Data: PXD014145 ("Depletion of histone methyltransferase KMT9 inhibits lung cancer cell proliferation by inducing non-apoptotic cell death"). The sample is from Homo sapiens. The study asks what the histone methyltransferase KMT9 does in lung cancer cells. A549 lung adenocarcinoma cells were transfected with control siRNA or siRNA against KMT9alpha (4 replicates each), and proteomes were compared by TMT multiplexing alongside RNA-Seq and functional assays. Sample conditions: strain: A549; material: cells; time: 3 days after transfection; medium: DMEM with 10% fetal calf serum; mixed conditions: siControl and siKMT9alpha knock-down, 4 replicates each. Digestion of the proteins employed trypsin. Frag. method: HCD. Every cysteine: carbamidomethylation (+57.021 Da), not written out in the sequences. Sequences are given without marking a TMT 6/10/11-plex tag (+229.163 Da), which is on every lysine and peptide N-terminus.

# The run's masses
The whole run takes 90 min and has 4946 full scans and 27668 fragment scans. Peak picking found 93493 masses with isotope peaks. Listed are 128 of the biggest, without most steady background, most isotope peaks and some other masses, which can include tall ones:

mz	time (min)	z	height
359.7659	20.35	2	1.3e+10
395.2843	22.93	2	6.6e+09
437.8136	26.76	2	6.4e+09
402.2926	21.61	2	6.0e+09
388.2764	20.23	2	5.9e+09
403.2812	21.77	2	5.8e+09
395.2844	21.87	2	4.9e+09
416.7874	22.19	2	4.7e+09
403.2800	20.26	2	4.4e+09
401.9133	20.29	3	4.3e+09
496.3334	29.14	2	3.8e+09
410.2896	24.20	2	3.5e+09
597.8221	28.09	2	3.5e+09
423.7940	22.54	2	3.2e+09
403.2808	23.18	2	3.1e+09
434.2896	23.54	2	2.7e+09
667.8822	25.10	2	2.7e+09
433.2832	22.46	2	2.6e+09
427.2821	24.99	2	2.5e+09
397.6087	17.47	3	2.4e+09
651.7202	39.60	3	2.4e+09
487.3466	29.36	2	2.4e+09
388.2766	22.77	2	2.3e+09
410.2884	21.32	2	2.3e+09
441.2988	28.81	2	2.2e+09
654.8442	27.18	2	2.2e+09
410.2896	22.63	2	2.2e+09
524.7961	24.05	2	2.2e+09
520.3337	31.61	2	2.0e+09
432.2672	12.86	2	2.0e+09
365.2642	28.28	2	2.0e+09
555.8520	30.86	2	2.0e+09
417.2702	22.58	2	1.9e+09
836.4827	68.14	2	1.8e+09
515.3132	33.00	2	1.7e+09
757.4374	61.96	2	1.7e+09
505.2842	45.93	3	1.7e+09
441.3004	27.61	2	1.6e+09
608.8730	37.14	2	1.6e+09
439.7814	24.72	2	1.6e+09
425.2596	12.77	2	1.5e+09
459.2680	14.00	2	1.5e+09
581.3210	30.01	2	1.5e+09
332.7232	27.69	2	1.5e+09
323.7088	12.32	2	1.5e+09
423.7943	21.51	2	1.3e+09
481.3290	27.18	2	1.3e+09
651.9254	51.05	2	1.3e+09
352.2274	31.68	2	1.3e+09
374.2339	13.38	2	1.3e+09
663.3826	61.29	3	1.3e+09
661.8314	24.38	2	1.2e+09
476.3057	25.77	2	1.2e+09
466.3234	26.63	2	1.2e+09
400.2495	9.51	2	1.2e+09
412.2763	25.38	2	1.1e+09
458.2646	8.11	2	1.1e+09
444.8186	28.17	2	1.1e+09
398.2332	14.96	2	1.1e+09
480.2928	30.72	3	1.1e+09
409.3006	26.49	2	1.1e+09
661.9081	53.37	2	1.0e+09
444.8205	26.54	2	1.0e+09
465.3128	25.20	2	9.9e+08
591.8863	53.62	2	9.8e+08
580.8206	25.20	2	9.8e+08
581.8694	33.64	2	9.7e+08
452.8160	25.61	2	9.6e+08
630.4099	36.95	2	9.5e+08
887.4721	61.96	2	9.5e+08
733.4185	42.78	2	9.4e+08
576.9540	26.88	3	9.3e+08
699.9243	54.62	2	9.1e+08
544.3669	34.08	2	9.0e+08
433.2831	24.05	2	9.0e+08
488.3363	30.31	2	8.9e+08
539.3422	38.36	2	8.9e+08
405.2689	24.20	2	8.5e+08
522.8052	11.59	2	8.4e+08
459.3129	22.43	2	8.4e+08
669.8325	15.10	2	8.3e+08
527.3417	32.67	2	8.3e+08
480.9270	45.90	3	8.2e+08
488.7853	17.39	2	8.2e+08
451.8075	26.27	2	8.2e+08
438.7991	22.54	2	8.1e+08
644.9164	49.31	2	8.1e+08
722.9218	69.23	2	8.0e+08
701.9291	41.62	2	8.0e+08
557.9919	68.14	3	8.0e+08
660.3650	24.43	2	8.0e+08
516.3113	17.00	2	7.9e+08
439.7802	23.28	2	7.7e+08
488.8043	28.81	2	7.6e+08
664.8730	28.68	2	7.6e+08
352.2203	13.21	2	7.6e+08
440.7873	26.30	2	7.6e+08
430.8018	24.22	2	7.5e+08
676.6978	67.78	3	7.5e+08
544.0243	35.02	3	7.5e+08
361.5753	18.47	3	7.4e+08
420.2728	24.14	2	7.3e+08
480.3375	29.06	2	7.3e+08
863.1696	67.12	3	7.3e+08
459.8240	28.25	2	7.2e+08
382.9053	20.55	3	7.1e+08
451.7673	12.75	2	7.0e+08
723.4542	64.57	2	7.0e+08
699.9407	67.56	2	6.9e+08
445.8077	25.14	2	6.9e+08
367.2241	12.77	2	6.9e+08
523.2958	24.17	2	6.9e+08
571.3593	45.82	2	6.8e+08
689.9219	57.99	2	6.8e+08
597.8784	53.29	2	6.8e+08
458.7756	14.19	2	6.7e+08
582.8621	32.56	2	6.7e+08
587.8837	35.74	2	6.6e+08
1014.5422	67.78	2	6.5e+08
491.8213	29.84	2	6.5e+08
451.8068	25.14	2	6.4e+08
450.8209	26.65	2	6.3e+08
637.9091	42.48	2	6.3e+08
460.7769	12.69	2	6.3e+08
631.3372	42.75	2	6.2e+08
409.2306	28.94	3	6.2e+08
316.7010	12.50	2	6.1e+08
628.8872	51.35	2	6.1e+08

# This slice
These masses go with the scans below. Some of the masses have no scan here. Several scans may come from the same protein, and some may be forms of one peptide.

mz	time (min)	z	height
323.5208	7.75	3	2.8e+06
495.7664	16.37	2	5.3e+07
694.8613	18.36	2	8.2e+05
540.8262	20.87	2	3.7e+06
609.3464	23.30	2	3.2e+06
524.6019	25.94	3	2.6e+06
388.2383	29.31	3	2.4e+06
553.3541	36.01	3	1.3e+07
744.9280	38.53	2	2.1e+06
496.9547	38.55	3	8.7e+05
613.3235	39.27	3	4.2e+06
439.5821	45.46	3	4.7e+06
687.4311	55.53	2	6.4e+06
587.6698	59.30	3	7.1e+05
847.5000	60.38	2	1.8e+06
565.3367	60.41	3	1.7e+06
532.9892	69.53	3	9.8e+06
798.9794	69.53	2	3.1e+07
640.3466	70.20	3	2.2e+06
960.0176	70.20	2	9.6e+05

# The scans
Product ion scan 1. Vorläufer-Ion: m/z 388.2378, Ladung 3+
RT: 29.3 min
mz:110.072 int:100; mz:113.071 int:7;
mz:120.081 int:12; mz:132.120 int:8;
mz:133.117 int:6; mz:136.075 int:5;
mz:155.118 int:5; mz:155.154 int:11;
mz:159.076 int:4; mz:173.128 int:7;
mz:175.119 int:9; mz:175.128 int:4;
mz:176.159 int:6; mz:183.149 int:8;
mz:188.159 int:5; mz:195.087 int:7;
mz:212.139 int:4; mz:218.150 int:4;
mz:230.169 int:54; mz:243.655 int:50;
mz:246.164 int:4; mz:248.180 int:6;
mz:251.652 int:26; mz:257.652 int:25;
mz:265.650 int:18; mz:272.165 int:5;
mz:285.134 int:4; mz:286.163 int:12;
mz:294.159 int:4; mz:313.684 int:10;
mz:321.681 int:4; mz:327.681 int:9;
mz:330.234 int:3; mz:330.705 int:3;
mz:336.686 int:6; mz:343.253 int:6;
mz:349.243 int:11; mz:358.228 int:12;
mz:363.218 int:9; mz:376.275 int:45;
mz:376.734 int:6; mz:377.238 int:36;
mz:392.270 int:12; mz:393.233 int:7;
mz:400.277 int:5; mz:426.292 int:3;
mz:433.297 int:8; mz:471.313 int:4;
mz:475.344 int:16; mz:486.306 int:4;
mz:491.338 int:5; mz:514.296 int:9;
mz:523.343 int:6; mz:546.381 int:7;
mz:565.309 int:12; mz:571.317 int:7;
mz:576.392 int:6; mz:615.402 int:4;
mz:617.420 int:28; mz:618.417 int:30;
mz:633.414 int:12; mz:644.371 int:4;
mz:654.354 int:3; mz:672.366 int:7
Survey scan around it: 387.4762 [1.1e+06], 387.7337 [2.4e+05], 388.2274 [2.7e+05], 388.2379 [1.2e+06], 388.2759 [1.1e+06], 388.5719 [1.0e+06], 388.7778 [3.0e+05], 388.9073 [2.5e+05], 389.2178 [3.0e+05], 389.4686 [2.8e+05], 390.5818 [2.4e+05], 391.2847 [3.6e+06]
Candidate: no confident match

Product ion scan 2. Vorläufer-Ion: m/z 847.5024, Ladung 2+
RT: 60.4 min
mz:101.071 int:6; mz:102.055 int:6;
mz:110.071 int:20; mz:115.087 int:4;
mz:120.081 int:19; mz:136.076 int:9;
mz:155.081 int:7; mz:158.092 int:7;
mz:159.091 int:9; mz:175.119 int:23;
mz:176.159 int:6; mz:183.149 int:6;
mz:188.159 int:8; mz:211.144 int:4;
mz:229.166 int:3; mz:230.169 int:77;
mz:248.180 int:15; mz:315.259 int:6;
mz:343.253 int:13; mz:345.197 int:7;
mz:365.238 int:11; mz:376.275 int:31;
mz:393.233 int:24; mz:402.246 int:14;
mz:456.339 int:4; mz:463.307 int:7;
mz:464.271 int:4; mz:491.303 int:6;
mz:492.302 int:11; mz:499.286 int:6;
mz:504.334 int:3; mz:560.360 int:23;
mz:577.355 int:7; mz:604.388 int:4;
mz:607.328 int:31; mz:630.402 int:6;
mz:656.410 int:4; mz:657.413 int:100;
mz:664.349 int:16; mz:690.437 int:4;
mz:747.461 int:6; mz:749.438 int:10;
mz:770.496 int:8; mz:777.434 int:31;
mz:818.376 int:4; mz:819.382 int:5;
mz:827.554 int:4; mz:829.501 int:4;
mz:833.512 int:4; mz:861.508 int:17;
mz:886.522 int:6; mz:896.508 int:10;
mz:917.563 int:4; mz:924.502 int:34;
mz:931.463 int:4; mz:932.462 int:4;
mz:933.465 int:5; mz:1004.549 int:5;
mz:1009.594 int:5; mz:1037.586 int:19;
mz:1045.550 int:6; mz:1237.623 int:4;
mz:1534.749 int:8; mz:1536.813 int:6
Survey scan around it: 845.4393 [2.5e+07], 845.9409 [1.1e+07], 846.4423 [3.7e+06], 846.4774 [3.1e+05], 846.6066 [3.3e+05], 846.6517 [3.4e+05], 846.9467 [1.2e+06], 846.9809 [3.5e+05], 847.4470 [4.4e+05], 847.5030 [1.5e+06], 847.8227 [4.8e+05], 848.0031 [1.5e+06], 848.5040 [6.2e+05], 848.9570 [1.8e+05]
Candidate: YVDGLFLPPSK
Confidence: 99%
From: Zinc finger CCCH domain-containing protein 11A (ZC3H11A, O75152) (or a close relative)
Assigned peaks: 657.413 is y4, 230.169 is intact tag, 924.502 is b6, 376.275 is y1, 777.434 is b5, 607.328 is b3, 393.233 is b1, 560.360 is y3, 120.081 is imm F, 1037.586 is b7, 664.349 is b4, 365.238 is a1, 492.302 is b2, 896.508 is a6, 749.438 is a5, 136.076 is imm Y, 770.496 is y5, 463.307 is y2, 183.149 is internal-LP-CO, 1009.594 is a7, 211.144 is internal-LP, 917.563 is y6

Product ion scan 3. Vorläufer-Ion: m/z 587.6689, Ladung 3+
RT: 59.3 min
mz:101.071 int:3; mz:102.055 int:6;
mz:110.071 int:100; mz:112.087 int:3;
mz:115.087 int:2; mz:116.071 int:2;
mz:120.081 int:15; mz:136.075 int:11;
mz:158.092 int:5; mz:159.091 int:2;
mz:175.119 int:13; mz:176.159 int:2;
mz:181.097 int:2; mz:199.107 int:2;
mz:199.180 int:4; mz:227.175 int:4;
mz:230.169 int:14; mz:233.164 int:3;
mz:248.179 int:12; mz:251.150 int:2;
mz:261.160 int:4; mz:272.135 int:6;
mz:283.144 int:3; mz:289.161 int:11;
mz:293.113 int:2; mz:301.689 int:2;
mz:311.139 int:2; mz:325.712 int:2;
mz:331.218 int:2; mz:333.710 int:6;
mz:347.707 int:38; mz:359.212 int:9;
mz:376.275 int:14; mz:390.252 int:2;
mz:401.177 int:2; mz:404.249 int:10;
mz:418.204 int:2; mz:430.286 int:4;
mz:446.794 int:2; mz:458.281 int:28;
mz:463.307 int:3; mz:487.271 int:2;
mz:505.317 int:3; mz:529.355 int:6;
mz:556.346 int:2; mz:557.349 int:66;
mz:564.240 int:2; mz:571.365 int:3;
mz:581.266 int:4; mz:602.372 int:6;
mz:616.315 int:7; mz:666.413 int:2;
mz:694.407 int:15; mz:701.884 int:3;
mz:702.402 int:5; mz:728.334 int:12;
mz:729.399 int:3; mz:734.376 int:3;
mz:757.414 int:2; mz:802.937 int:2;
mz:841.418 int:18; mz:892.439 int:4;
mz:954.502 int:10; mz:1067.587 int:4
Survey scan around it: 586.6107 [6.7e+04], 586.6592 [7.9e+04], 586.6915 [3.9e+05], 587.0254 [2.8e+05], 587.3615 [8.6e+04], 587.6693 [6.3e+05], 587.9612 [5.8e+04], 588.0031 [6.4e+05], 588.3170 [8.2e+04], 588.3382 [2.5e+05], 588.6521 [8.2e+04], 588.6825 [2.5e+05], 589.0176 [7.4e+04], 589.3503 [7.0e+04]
Candidate: EVVHLILFYENR
Confidence: 99%
From: MMS19 nucleotide excision repair protein homolog (MMS19, Q96T76)
Assigned peaks: 110.071 is imm H, 557.349 is b3, 347.707 is b4 2+, 458.281 is b2, 841.418 is y6, 120.081 is imm F, 694.407 is b4, 230.169 is intact tag, 175.119 is y1, 728.334 is y5, 136.075 is imm Y, 289.161 is y2, 954.502 is y7, 404.249 is b5 2+, 359.212 is b1, 272.135 is y2-NH3, 529.355 is a3, 102.055 is imm E, 158.092 is y1-NH3, 199.180 is internal-LI-CO, 581.266 is y4, 227.175 is internal-LI, 1067.587 is y8, 261.160 is internal-LF, 430.286 is a2, 283.144 is internal-FY-CO, 112.087 is imm R-NH3, 233.164 is internal-LF-CO, 331.218 is a1, 666.413 is a4, 293.113 is internal-YE, 401.177 is y3-NH3, 564.240 is y4-NH3, 311.139 is internal-FY, 418.204 is y3, 251.150 is internal-HL

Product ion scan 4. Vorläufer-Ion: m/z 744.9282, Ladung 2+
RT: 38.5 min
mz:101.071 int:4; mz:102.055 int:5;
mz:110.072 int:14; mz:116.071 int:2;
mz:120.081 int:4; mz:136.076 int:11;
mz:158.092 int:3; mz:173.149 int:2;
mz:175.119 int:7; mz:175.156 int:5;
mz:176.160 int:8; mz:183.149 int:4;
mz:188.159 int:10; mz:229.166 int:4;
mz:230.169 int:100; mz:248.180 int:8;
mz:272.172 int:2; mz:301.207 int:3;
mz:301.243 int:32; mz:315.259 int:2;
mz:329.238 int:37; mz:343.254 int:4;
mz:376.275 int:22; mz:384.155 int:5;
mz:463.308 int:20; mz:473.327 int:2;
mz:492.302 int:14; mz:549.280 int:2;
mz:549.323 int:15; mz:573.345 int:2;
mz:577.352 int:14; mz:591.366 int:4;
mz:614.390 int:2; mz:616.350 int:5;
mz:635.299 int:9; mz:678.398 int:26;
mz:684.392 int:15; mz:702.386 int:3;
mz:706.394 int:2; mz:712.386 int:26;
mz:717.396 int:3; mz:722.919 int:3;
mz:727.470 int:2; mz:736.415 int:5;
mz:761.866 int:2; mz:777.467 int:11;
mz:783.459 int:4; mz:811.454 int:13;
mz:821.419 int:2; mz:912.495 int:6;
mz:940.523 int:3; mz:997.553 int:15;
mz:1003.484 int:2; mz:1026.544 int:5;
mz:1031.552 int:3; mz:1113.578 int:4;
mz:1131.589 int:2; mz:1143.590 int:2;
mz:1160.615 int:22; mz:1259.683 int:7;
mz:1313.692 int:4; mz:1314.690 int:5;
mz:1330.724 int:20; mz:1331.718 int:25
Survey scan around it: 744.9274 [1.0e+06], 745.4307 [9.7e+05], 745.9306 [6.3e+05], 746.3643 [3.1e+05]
Candidate: VYGYVTNSK
Confidence: 99%
From: Trafficking protein particle complex subunit 2-like protein (TRAPPC2L, Q9UL33)
Assigned peaks: 230.169 is intact tag, 329.238 is b1, 301.243 is a1, 712.386 is b4, 678.398 is y4, 376.275 is y1, 1160.615 is y8, 463.308 is y2, 997.553 is y7, 549.323 is b3, 684.392 is a4, 577.352 is y3, 492.302 is b2, 811.454 is b5, 136.076 is imm Y, 777.467 is y5, 912.495 is b6, 736.415 is parent-NH3 2+, 1026.544 is b7, 384.155 is internal-YGY, 783.459 is a5, 1113.578 is b8, 940.523 is y6, 1143.590 is y8-NH3

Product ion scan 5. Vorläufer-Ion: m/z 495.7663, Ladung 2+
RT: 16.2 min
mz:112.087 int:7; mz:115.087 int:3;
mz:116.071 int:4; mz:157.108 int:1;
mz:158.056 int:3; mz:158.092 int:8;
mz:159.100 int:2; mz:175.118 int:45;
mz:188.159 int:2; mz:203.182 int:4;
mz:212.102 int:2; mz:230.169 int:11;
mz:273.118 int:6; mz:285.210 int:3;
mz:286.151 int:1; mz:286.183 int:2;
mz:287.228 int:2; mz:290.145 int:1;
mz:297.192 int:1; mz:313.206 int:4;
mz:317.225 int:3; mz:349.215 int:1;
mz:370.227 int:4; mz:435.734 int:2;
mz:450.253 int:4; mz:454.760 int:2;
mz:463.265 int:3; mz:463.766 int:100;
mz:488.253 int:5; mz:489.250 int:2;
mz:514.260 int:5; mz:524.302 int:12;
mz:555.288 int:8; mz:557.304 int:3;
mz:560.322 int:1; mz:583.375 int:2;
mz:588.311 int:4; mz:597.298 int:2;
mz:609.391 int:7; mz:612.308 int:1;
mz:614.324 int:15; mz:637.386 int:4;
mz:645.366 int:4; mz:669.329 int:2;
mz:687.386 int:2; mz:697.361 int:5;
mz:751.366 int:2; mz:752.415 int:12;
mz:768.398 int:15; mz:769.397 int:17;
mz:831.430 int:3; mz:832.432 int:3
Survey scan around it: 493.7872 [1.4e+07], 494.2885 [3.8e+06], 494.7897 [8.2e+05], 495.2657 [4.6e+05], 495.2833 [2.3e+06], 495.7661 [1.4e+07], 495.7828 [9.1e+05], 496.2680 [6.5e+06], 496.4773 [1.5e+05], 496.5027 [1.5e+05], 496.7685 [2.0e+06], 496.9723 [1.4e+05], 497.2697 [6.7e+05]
Candidate: M[Oxidation]GPGIDR
Confidence: 99%
From: Heterogeneous nuclear ribonucleoprotein M (HNRNPM, P52272)
Assigned peaks: 463.766 is parent-CH4SO 2+, 175.118 is y1, 614.324 is y6, 524.302 is b4-CH4SO, 752.415 is b6-CH4SO, 230.169 is intact tag, 158.092 is y1-NH3, 112.087 is imm R-NH3, 273.118 is y2-NH3, 370.227 is b2-CH4SO, 637.386 is b5-CH4SO, 557.304 is y5, 597.298 is y6-NH3, 212.102 is internal-GPG, 290.145 is y2, 157.108 is y1-H2O

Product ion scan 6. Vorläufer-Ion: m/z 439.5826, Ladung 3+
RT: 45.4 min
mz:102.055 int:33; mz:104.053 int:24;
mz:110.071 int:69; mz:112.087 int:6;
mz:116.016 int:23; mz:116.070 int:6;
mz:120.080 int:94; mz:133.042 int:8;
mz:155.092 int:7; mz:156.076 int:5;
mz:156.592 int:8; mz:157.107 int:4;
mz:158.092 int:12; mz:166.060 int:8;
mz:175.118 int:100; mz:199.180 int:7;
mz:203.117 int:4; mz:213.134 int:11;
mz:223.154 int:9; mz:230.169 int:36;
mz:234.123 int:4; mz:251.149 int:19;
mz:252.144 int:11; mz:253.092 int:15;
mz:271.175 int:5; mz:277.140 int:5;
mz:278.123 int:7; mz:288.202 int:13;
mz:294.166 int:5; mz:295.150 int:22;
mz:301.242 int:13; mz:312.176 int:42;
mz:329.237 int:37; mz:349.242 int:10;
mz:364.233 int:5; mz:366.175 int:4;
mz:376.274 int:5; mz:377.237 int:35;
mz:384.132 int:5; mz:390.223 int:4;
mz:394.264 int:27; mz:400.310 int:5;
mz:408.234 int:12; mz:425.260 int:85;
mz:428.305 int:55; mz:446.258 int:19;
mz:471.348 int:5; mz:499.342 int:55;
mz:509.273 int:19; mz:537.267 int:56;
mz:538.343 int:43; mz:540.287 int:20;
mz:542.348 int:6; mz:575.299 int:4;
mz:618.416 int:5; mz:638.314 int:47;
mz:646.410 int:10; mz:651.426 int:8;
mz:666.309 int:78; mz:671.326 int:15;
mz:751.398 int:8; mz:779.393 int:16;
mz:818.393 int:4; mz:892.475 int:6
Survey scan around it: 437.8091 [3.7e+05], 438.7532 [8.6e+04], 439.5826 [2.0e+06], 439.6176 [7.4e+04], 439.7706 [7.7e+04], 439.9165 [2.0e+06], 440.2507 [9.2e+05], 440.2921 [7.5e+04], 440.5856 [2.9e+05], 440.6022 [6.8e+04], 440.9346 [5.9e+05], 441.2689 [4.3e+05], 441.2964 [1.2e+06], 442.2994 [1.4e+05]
Candidate: VVAFMDHIR
Confidence: 99%
From: COUP transcription factor 2 (NR2F2, P24468) (or a close relative)
Assigned peaks: 175.118 is y1, 120.080 is imm F, 425.260 is y3, 110.071 is imm H, 499.342 is b3, 428.305 is b2, 329.237 is b1, 230.169 is intact tag, 104.053 is imm M, 540.287 is y4, 251.149 is internal-HI, 253.092 is internal-DH, 671.326 is y5, 301.242 is a1, 288.202 is y2, 158.092 is y1-NH3, 408.234 is y3-NH3, 213.134 is y3 2+, 646.410 is b4, 223.154 is internal-HI-CO, 112.087 is imm R-NH3, 892.475 is b6, 471.348 is a3, 618.416 is a4, 400.310 is a2, 271.175 is y2-NH3, 384.132 is internal-MDH, 366.175 is internal-DHI, 157.107 is y1-H2O, 818.393 is y6

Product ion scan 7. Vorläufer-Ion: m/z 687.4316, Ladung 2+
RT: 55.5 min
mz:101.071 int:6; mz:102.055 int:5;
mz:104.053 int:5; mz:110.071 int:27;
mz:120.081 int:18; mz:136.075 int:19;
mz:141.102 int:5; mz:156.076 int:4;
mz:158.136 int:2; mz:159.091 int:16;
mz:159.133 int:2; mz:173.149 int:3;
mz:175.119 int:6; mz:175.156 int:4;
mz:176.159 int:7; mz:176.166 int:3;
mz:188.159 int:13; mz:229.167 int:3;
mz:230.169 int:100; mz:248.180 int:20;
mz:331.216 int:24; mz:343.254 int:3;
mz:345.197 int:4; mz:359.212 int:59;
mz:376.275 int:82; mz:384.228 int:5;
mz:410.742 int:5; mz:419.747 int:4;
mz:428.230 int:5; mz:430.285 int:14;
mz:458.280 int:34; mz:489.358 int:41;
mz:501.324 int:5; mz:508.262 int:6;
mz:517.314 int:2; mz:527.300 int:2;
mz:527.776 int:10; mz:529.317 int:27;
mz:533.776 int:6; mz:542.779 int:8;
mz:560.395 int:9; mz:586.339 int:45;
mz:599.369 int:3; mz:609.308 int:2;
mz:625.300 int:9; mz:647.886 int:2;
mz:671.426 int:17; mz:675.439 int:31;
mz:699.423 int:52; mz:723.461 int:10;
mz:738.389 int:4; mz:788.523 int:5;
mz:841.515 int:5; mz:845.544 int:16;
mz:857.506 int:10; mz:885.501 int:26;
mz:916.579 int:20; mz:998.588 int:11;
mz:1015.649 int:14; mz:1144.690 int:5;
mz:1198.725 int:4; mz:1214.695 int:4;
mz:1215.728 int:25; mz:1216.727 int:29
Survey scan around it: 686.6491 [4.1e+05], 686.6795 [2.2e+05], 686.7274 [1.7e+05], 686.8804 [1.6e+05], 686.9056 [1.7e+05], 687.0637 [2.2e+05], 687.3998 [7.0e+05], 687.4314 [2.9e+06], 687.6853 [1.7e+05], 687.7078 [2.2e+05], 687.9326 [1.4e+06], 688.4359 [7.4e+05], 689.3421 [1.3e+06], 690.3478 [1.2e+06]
Candidate: EVAGLWIK
Confidence: 99%
From: Ganglioside GM2 activator (GM2A, P17900)
Assigned peaks: 230.169 is intact tag, 376.275 is y1, 359.212 is b1, 699.423 is b5, 586.339 is b4, 489.358 is y2, 458.280 is b2, 675.439 is y3, 529.317 is b3, 885.501 is b6, 331.216 is a1, 916.579 is y6, 671.426 is a5, 159.091 is imm W, 845.544 is y5, 1015.649 is y7, 430.285 is a2, 998.588 is b7, 857.506 is a6, 102.055 is imm E, 428.230 is internal-AGLW, 788.523 is y4, 501.324 is a3

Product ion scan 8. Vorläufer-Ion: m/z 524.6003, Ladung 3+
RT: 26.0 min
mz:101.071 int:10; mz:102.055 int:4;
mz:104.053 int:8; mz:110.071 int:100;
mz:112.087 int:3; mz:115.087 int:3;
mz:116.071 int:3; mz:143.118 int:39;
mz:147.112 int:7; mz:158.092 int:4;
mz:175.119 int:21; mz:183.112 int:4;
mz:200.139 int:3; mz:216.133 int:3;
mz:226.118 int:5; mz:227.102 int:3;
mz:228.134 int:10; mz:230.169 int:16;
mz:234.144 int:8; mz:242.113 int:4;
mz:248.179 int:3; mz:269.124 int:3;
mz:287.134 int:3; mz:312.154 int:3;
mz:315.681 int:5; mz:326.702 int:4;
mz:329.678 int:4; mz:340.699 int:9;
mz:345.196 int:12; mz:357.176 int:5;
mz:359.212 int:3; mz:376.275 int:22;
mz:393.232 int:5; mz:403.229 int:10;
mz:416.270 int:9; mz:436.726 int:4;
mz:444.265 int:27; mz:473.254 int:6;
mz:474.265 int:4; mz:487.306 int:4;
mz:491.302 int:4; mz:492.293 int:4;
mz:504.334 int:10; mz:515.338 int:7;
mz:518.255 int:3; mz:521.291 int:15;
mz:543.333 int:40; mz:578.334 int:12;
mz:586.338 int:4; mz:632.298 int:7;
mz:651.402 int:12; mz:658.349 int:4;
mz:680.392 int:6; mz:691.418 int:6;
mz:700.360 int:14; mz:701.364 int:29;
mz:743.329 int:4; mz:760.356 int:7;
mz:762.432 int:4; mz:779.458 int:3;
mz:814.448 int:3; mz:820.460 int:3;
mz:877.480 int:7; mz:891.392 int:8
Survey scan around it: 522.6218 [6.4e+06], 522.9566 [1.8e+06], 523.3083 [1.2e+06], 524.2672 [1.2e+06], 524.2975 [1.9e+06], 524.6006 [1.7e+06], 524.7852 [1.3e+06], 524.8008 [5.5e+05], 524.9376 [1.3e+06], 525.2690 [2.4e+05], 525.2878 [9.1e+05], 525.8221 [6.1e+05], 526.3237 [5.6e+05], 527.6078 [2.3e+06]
Candidate: DVVHMQNDVER selected as M+1
Confidence: 90%
Other candidates: YQHVDPEEAVR 5%
Different peptides fit this precursor.
Assigned peaks, taking the likeliest candidate: 110.071 is imm H, 543.333 is b3, 444.265 is b2, 175.119 is y1, 230.169 is intact tag, 345.196 is b1, 101.071 is imm Q, 403.229 is y3, 340.699 is b4 2+, 416.270 is a2, 104.053 is imm M, 891.392 is y7, 515.338 is a3, 760.356 is y6, 632.298 is y5, 680.392 is b4, 158.092 is y1-NH3, 743.329 is y6-NH3, 102.055 is imm E, 287.134 is y2-NH3, 518.255 is y4, 112.087 is imm R-NH3

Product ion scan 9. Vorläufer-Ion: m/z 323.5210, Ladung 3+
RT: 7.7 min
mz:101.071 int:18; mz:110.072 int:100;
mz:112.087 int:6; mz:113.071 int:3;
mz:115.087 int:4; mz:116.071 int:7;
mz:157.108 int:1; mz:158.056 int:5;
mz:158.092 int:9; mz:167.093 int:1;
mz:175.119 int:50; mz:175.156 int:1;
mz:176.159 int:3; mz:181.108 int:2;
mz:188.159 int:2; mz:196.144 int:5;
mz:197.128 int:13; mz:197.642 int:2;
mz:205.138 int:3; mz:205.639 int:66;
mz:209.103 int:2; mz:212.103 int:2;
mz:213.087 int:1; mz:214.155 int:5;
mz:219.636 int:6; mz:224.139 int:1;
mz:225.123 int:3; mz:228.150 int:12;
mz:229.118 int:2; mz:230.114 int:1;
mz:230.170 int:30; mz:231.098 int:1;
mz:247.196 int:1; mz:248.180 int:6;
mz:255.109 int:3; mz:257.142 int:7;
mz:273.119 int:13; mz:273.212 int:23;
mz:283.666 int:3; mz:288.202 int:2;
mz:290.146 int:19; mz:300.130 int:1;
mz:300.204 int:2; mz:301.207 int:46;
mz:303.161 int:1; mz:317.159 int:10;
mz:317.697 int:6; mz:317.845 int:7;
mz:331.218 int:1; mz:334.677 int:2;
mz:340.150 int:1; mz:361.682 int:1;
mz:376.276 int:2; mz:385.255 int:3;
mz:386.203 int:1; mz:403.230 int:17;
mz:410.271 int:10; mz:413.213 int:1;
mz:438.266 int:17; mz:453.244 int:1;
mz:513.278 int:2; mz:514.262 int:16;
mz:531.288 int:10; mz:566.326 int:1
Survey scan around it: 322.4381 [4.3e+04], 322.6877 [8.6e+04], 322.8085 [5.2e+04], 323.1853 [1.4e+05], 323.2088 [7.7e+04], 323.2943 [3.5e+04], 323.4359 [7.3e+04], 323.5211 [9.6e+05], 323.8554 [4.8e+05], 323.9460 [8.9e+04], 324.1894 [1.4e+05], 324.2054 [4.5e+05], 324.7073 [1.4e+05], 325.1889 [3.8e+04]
Candidate: AHGAEVR
Confidence: 55%
Assigned peaks: 110.072 is imm H, 175.119 is y1, 301.207 is b1, 230.170 is intact tag, 273.212 is a1, 403.230 is y3, 438.266 is b2, 514.262 is y5-NH3, 531.288 is y5, 410.271 is a2, 158.092 is y1-NH3, 257.142 is y5-H2O 2+, 317.845 is parent-NH3 3+, 112.087 is imm R-NH3, 219.636 is b2 2+, 283.666 is b4 2+, 513.278 is y5-H2O, 334.677 is y6 2+, 229.118 is internal-EV, 386.203 is y3-NH3, 566.326 is b4, 157.108 is y1-H2O

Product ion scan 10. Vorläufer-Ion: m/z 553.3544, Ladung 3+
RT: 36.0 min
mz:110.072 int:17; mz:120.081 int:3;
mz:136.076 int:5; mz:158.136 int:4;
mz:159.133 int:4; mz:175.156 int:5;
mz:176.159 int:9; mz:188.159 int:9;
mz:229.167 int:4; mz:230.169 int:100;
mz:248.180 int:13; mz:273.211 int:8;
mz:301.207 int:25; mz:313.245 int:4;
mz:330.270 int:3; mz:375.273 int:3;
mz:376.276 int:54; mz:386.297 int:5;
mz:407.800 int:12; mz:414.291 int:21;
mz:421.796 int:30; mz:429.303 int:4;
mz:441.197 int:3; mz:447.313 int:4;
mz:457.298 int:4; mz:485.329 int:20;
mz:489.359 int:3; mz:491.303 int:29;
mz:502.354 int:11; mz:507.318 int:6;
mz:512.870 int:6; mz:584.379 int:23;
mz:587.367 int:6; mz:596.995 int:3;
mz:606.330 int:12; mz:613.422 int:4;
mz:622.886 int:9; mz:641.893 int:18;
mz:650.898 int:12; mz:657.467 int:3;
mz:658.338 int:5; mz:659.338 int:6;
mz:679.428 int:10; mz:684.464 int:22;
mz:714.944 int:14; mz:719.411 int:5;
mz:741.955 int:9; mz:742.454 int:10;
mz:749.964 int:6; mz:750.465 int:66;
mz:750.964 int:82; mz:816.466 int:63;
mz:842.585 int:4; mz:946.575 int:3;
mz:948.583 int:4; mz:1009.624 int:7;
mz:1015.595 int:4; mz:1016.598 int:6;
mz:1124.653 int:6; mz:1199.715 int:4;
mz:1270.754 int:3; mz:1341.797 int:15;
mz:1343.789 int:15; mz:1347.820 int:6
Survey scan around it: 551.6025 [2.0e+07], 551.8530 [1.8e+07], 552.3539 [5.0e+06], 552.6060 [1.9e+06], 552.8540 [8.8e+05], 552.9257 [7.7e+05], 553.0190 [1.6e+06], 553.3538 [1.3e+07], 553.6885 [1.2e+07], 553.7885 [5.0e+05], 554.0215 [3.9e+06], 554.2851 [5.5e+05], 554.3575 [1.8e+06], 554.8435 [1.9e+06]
Candidate: ALAKPLDDK
Confidence: 99%
From: MMS19 nucleotide excision repair protein homolog (MMS19, Q96T76)
Assigned peaks: 230.169 is intact tag, 816.466 is y5, 376.276 is y1, 421.796 is b4 2+, 491.303 is y2, 301.207 is b1, 584.379 is b7 2+, 414.291 is b2, 485.329 is b3, 641.893 is b8 2+, 606.330 is y3, 679.428 is y8 2+, 622.886 is y7 2+, 273.211 is a1, 587.367 is y6 2+, 719.411 is y4, 386.297 is a2, 842.585 is b4, 441.197 is internal-PLDD

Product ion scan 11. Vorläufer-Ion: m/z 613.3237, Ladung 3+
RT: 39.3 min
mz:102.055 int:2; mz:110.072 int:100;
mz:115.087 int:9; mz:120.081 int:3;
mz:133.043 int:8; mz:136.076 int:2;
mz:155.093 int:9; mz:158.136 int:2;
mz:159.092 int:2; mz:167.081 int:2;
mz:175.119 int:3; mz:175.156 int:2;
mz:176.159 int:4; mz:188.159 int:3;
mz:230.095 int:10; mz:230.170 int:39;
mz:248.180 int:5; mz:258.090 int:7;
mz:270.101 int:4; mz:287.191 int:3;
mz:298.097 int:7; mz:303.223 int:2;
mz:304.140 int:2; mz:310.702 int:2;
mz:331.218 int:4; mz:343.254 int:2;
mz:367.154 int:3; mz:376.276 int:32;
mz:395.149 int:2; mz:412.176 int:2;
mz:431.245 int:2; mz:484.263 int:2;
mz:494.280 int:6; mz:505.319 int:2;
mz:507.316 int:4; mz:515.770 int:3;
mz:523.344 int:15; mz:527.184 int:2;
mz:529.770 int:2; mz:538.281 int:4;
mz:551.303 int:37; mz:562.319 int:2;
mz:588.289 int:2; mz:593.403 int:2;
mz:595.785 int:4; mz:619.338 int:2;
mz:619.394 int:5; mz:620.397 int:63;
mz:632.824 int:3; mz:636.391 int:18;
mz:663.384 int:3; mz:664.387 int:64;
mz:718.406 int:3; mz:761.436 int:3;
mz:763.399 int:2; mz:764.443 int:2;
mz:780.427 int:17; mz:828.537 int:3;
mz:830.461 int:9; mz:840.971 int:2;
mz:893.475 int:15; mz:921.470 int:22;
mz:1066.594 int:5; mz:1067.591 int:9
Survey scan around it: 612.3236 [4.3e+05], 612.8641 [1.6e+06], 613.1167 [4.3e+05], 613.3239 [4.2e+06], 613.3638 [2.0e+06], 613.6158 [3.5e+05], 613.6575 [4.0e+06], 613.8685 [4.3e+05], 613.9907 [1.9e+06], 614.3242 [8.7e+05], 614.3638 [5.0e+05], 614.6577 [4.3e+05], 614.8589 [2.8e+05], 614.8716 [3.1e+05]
Candidate: TYGLPCHCPFK
Confidence: 99%
From: Ganglioside GM2 activator (GM2A, P17900)
Assigned peaks: 110.072 is imm H, 664.387 is b4, 620.397 is y3, 230.170 is intact tag, 551.303 is b3, 376.276 is y1, 921.470 is b6, 636.391 is a4, 780.427 is y4, 523.344 is y2, 893.475 is a6, 230.095 is internal-PC-CO, 133.043 is imm C(cam), 258.090 is internal-PC, 298.097 is internal-CH, 494.280 is b2, 331.218 is b1, 270.101 is internal-CH-CO, 120.081 is imm F, 761.436 is b5, 763.399 is y4-NH3, 310.702 is y3 2+, 529.770 is b7 2+, 303.223 is a1, 395.149 is internal-PCH, 136.076 is imm Y

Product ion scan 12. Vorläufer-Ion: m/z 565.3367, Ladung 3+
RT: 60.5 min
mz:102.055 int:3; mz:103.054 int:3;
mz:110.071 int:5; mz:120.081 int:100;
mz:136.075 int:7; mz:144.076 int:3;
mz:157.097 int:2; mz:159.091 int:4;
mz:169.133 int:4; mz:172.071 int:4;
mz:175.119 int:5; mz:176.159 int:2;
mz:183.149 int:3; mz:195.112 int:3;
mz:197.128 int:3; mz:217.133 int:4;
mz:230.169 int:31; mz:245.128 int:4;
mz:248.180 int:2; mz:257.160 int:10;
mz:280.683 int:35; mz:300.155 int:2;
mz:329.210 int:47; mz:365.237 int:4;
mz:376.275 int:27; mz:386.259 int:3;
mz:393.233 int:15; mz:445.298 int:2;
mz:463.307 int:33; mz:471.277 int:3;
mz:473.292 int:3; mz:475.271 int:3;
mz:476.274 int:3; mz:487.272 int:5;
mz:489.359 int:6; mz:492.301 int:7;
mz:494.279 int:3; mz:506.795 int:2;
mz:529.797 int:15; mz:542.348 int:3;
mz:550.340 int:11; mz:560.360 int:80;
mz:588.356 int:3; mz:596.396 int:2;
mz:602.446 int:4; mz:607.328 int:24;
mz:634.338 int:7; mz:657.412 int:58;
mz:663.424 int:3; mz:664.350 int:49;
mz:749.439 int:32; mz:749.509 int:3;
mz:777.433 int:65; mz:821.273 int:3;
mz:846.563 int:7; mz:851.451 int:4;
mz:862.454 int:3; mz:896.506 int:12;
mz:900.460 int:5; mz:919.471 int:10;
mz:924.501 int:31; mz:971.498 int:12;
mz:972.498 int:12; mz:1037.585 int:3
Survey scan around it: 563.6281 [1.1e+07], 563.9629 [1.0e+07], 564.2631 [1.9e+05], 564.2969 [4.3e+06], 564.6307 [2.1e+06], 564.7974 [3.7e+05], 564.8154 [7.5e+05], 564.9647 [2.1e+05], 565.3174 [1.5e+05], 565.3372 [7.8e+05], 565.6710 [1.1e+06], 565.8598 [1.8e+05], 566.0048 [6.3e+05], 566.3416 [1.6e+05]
The same neutral mass as scan 2, in a different charge state and at about the same time. Shared peaks include scan 2's b4, b5, b6, b7, y1, y2, y3 and y4.
Candidate: YVDGLFLPPSK
Confidence: 99%
From: Zinc finger CCCH domain-containing protein 11A (ZC3H11A, O75152) (or a close relative)
Assigned peaks: 120.081 is imm F, 560.360 is y3, 777.433 is b5, 657.412 is y4, 664.350 is b4, 329.210 is y4 2+, 280.683 is y3 2+, 463.307 is y2, 749.439 is a5, 924.501 is b6, 230.169 is intact tag, 376.275 is y1, 607.328 is b3, 393.233 is b1, 896.506 is a6, 492.301 is b2, 136.075 is imm Y, 365.237 is a1, 1037.585 is b7, 195.112 is internal-PP, 542.348 is y3-H2O, 445.298 is y2-H2O

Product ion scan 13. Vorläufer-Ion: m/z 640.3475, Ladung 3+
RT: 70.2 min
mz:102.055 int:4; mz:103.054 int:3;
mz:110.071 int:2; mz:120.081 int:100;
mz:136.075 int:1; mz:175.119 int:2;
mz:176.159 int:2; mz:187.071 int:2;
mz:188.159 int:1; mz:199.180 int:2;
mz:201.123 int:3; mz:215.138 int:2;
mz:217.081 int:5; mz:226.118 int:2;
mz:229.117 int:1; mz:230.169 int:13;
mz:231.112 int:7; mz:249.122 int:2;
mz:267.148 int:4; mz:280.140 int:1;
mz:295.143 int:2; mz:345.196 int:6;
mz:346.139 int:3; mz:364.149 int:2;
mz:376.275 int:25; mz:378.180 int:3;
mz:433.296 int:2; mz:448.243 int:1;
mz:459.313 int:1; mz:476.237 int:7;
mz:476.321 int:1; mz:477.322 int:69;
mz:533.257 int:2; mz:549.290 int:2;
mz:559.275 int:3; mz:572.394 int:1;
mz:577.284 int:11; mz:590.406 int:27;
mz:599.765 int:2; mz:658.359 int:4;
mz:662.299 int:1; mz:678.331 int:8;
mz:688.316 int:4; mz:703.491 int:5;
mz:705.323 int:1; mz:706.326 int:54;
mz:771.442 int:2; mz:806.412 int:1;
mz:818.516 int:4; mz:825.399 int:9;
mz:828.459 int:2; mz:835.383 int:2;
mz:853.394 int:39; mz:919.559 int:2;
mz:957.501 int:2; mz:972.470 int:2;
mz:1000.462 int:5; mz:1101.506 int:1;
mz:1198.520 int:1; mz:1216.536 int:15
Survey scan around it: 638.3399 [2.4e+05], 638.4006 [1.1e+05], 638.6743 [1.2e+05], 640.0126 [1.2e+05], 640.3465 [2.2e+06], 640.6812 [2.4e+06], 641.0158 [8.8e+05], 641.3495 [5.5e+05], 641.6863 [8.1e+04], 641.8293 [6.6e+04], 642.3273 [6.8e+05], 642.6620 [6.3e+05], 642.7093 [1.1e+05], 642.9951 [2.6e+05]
Candidate: DMTEFFTDLITK
Confidence: 99%
From: Ubiquitin carboxyl-terminal hydrolase 34 (USP34, Q70CQ2)
Assigned peaks: 120.081 is imm F, 477.322 is y2, 706.326 is b4, 853.394 is b5, 590.406 is y3, 376.275 is y1, 1216.536 is b8, 230.169 is intact tag, 577.284 is b3, 825.399 is a5, 678.331 is a4, 231.112 is internal-FT-H2O, 476.237 is b2, 345.196 is b1, 1000.462 is b6, 703.491 is y4, 217.081 is internal-TD, 818.516 is y5, 102.055 is imm E, 688.316 is b4-H2O, 267.148 is internal-FF-CO, 346.139 is internal-FTD-H2O, 201.123 is internal-DL-CO, 559.275 is b3-H2O, 972.470 is a6, 215.138 is internal-IT, 549.290 is a3, 249.122 is internal-FT, 295.143 is internal-FF, 364.149 is internal-FTD, 919.559 is y6, 835.383 is b5-H2O, 459.313 is y2-H2O, 1198.520 is b8-H2O, 229.117 is internal-DL, 448.243 is a2, 1101.506 is b7, 572.394 is y3-H2O

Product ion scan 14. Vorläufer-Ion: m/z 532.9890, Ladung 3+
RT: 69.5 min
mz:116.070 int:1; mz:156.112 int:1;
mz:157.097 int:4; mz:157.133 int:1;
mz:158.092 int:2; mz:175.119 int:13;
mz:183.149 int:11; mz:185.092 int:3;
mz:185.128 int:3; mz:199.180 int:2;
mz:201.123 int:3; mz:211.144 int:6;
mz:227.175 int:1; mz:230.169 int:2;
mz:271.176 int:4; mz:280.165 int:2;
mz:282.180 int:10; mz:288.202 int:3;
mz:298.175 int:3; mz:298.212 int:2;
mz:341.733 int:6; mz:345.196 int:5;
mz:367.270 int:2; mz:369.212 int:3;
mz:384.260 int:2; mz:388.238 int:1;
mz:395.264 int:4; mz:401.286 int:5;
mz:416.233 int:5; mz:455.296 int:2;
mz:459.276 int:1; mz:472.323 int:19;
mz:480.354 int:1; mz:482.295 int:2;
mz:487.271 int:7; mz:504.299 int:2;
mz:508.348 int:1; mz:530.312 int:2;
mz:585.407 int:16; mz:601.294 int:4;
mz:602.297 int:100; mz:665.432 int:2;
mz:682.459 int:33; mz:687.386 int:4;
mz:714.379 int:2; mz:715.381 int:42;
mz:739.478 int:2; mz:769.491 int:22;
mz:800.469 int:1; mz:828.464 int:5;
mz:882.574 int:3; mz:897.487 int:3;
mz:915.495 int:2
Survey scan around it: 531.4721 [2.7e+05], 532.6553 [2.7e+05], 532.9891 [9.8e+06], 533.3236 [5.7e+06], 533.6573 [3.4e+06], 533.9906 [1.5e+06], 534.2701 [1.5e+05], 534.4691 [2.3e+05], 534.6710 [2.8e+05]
Candidate: DAADLLSPLALLR
Confidence: 99%
From: Major facilitator superfamily domain-containing protein 10 (MFSD10, Q14728)
Assigned peaks: 602.297 is b4, 715.381 is b5, 682.459 is y6, 769.491 is y7, 472.323 is y4, 585.407 is y5, 175.119 is y1, 183.149 is internal-PL-CO, 282.180 is internal-PLA, 487.271 is b3, 341.733 is y6 2+, 211.144 is internal-PL, 345.196 is b1, 416.233 is b2, 828.464 is b6, 401.286 is y3, 271.176 is y2-NH3, 687.386 is a5, 157.097 is internal-SP-CO, 395.264 is internal-PLAL, 185.092 is internal-SP, 369.212 is internal-SPLA, 185.128 is internal-LA, 882.574 is y8, 201.123 is internal-LS, 298.175 is internal-LSP, 897.487 is b7-H2O, 288.202 is y2, 158.092 is y1-NH3, 230.169 is intact tag, 298.212 is internal-LAL, 199.180 is internal-LL-CO, 280.165 is internal-LSP-H2O, 665.432 is y6-NH3, 915.495 is b7, 384.260 is y3-NH3, 455.296 is y4-NH3, 388.238 is a2, 227.175 is internal-LL, 800.469 is a6, 157.133 is internal-LA-CO, 508.348 is internal-PLALL, 459.276 is a3

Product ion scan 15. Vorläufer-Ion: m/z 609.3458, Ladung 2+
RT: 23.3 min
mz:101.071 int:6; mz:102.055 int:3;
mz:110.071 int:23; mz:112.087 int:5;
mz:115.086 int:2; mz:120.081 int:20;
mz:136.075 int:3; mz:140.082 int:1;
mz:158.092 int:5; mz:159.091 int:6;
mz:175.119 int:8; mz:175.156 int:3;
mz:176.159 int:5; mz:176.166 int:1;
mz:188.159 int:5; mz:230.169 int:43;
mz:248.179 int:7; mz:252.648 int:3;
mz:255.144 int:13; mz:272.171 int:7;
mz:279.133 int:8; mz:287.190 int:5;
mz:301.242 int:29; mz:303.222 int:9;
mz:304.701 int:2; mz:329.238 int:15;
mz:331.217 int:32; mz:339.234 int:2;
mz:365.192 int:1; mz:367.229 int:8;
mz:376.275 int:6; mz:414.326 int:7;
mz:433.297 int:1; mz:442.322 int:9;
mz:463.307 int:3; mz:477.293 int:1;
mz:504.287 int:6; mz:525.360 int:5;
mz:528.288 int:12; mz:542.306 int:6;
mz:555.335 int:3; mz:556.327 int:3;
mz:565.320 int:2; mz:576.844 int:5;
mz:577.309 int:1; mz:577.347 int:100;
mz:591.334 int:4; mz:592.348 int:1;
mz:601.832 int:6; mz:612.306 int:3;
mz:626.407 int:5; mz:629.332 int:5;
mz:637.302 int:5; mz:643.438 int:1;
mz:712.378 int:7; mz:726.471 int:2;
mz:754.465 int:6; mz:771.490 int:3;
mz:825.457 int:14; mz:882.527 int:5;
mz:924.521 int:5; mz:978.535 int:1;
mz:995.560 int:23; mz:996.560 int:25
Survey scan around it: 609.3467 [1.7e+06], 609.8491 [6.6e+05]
Candidate: not identified

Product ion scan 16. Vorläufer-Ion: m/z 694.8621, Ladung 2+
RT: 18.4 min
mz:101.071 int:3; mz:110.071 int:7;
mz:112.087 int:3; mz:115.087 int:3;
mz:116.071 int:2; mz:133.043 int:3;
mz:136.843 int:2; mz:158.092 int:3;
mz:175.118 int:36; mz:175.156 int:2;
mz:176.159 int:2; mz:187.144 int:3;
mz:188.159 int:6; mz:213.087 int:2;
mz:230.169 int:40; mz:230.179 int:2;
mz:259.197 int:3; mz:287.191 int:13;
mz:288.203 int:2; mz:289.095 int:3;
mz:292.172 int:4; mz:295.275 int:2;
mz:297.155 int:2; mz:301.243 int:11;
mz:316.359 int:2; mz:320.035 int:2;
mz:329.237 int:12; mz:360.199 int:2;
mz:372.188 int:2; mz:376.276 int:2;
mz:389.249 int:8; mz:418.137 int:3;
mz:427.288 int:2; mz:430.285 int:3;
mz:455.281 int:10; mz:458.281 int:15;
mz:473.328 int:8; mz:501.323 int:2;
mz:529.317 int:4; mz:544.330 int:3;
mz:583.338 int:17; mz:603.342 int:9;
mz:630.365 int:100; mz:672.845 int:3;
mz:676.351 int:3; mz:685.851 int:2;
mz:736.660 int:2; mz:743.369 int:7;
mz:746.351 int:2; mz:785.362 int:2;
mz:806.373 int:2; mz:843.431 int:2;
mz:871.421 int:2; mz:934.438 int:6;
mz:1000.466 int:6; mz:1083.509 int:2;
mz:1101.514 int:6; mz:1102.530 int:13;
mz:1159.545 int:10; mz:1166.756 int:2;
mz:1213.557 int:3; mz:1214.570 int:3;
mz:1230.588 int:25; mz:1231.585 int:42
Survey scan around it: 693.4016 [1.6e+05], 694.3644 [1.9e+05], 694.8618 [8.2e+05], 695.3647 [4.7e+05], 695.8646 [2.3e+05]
Candidate: GPAQCQETIR
Confidence: 99%
From: Electron transfer flavoprotein subunit beta (ETFB, P38117)
Assigned peaks: 230.169 is intact tag, 175.118 is y1, 583.338 is b4, 287.191 is b1, 1102.530 is y9, 455.281 is b3, 389.249 is y3, 743.369 is b5, 1101.514 is b8, 1000.466 is b7, 934.438 is y7, 101.071 is imm Q, 133.043 is imm C(cam), 112.087 is imm R-NH3, 158.092 is y1-NH3, 259.197 is a1, 418.137 is internal-CQE, 1083.509 is b8-H2O, 871.421 is b6, 685.851 is parent-H2O 2+, 427.288 is a3, 288.203 is y2, 297.155 is internal-PAQ, 806.373 is y6, 843.431 is a6

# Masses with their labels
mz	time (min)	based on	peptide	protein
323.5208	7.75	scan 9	AHGAEVR (uncertain)	-
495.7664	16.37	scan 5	M[Oxidation]GPGIDR	HNRNPM
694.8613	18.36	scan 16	GPAQCQETIR	ETFB
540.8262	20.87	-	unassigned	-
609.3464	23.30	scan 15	unassigned	-
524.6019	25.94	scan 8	DVVHMQNDVER selected as M+1	-
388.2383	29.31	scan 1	unassigned	-
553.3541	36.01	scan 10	ALAKPLDDK	MMS19
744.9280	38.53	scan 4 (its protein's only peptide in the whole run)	VYGYVTNSK	TRAPPC2L (rests on one peptide)
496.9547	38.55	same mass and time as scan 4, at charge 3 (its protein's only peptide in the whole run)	VYGYVTNSK	TRAPPC2L (rests on one peptide)
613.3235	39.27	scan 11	TYGLPCHCPFK	GM2A
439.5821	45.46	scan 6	VVAFMDHIR	NR2F2 (or a close relative)
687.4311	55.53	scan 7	EVAGLWIK	GM2A
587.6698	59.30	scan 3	EVVHLILFYENR	MMS19
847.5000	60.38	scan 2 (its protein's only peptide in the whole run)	YVDGLFLPPSK	ZC3H11A (or a close relative) (rests on one peptide)
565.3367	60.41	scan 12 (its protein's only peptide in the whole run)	YVDGLFLPPSK	ZC3H11A (or a close relative) (rests on one peptide)
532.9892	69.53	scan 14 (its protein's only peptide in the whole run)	DAADLLSPLALLR	MFSD10 (rests on one peptide)
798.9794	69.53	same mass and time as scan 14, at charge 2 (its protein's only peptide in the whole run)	DAADLLSPLALLR	MFSD10 (rests on one peptide)
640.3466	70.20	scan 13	DMTEFFTDLITK	USP34
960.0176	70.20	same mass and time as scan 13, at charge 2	DMTEFFTDLITK	USP34

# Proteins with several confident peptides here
- Scans 3 and 10: 2 peptides of MMS19 nucleotide excision repair protein homolog (MMS19, Q96T76). These scans cover residues 87-98 and 999-1007 of its 1030 residues.
- Scans 7 and 11: 2 peptides of Ganglioside GM2 activator (GM2A, P17900). These scans cover residues 89-96 and 131-141 of its 193 residues.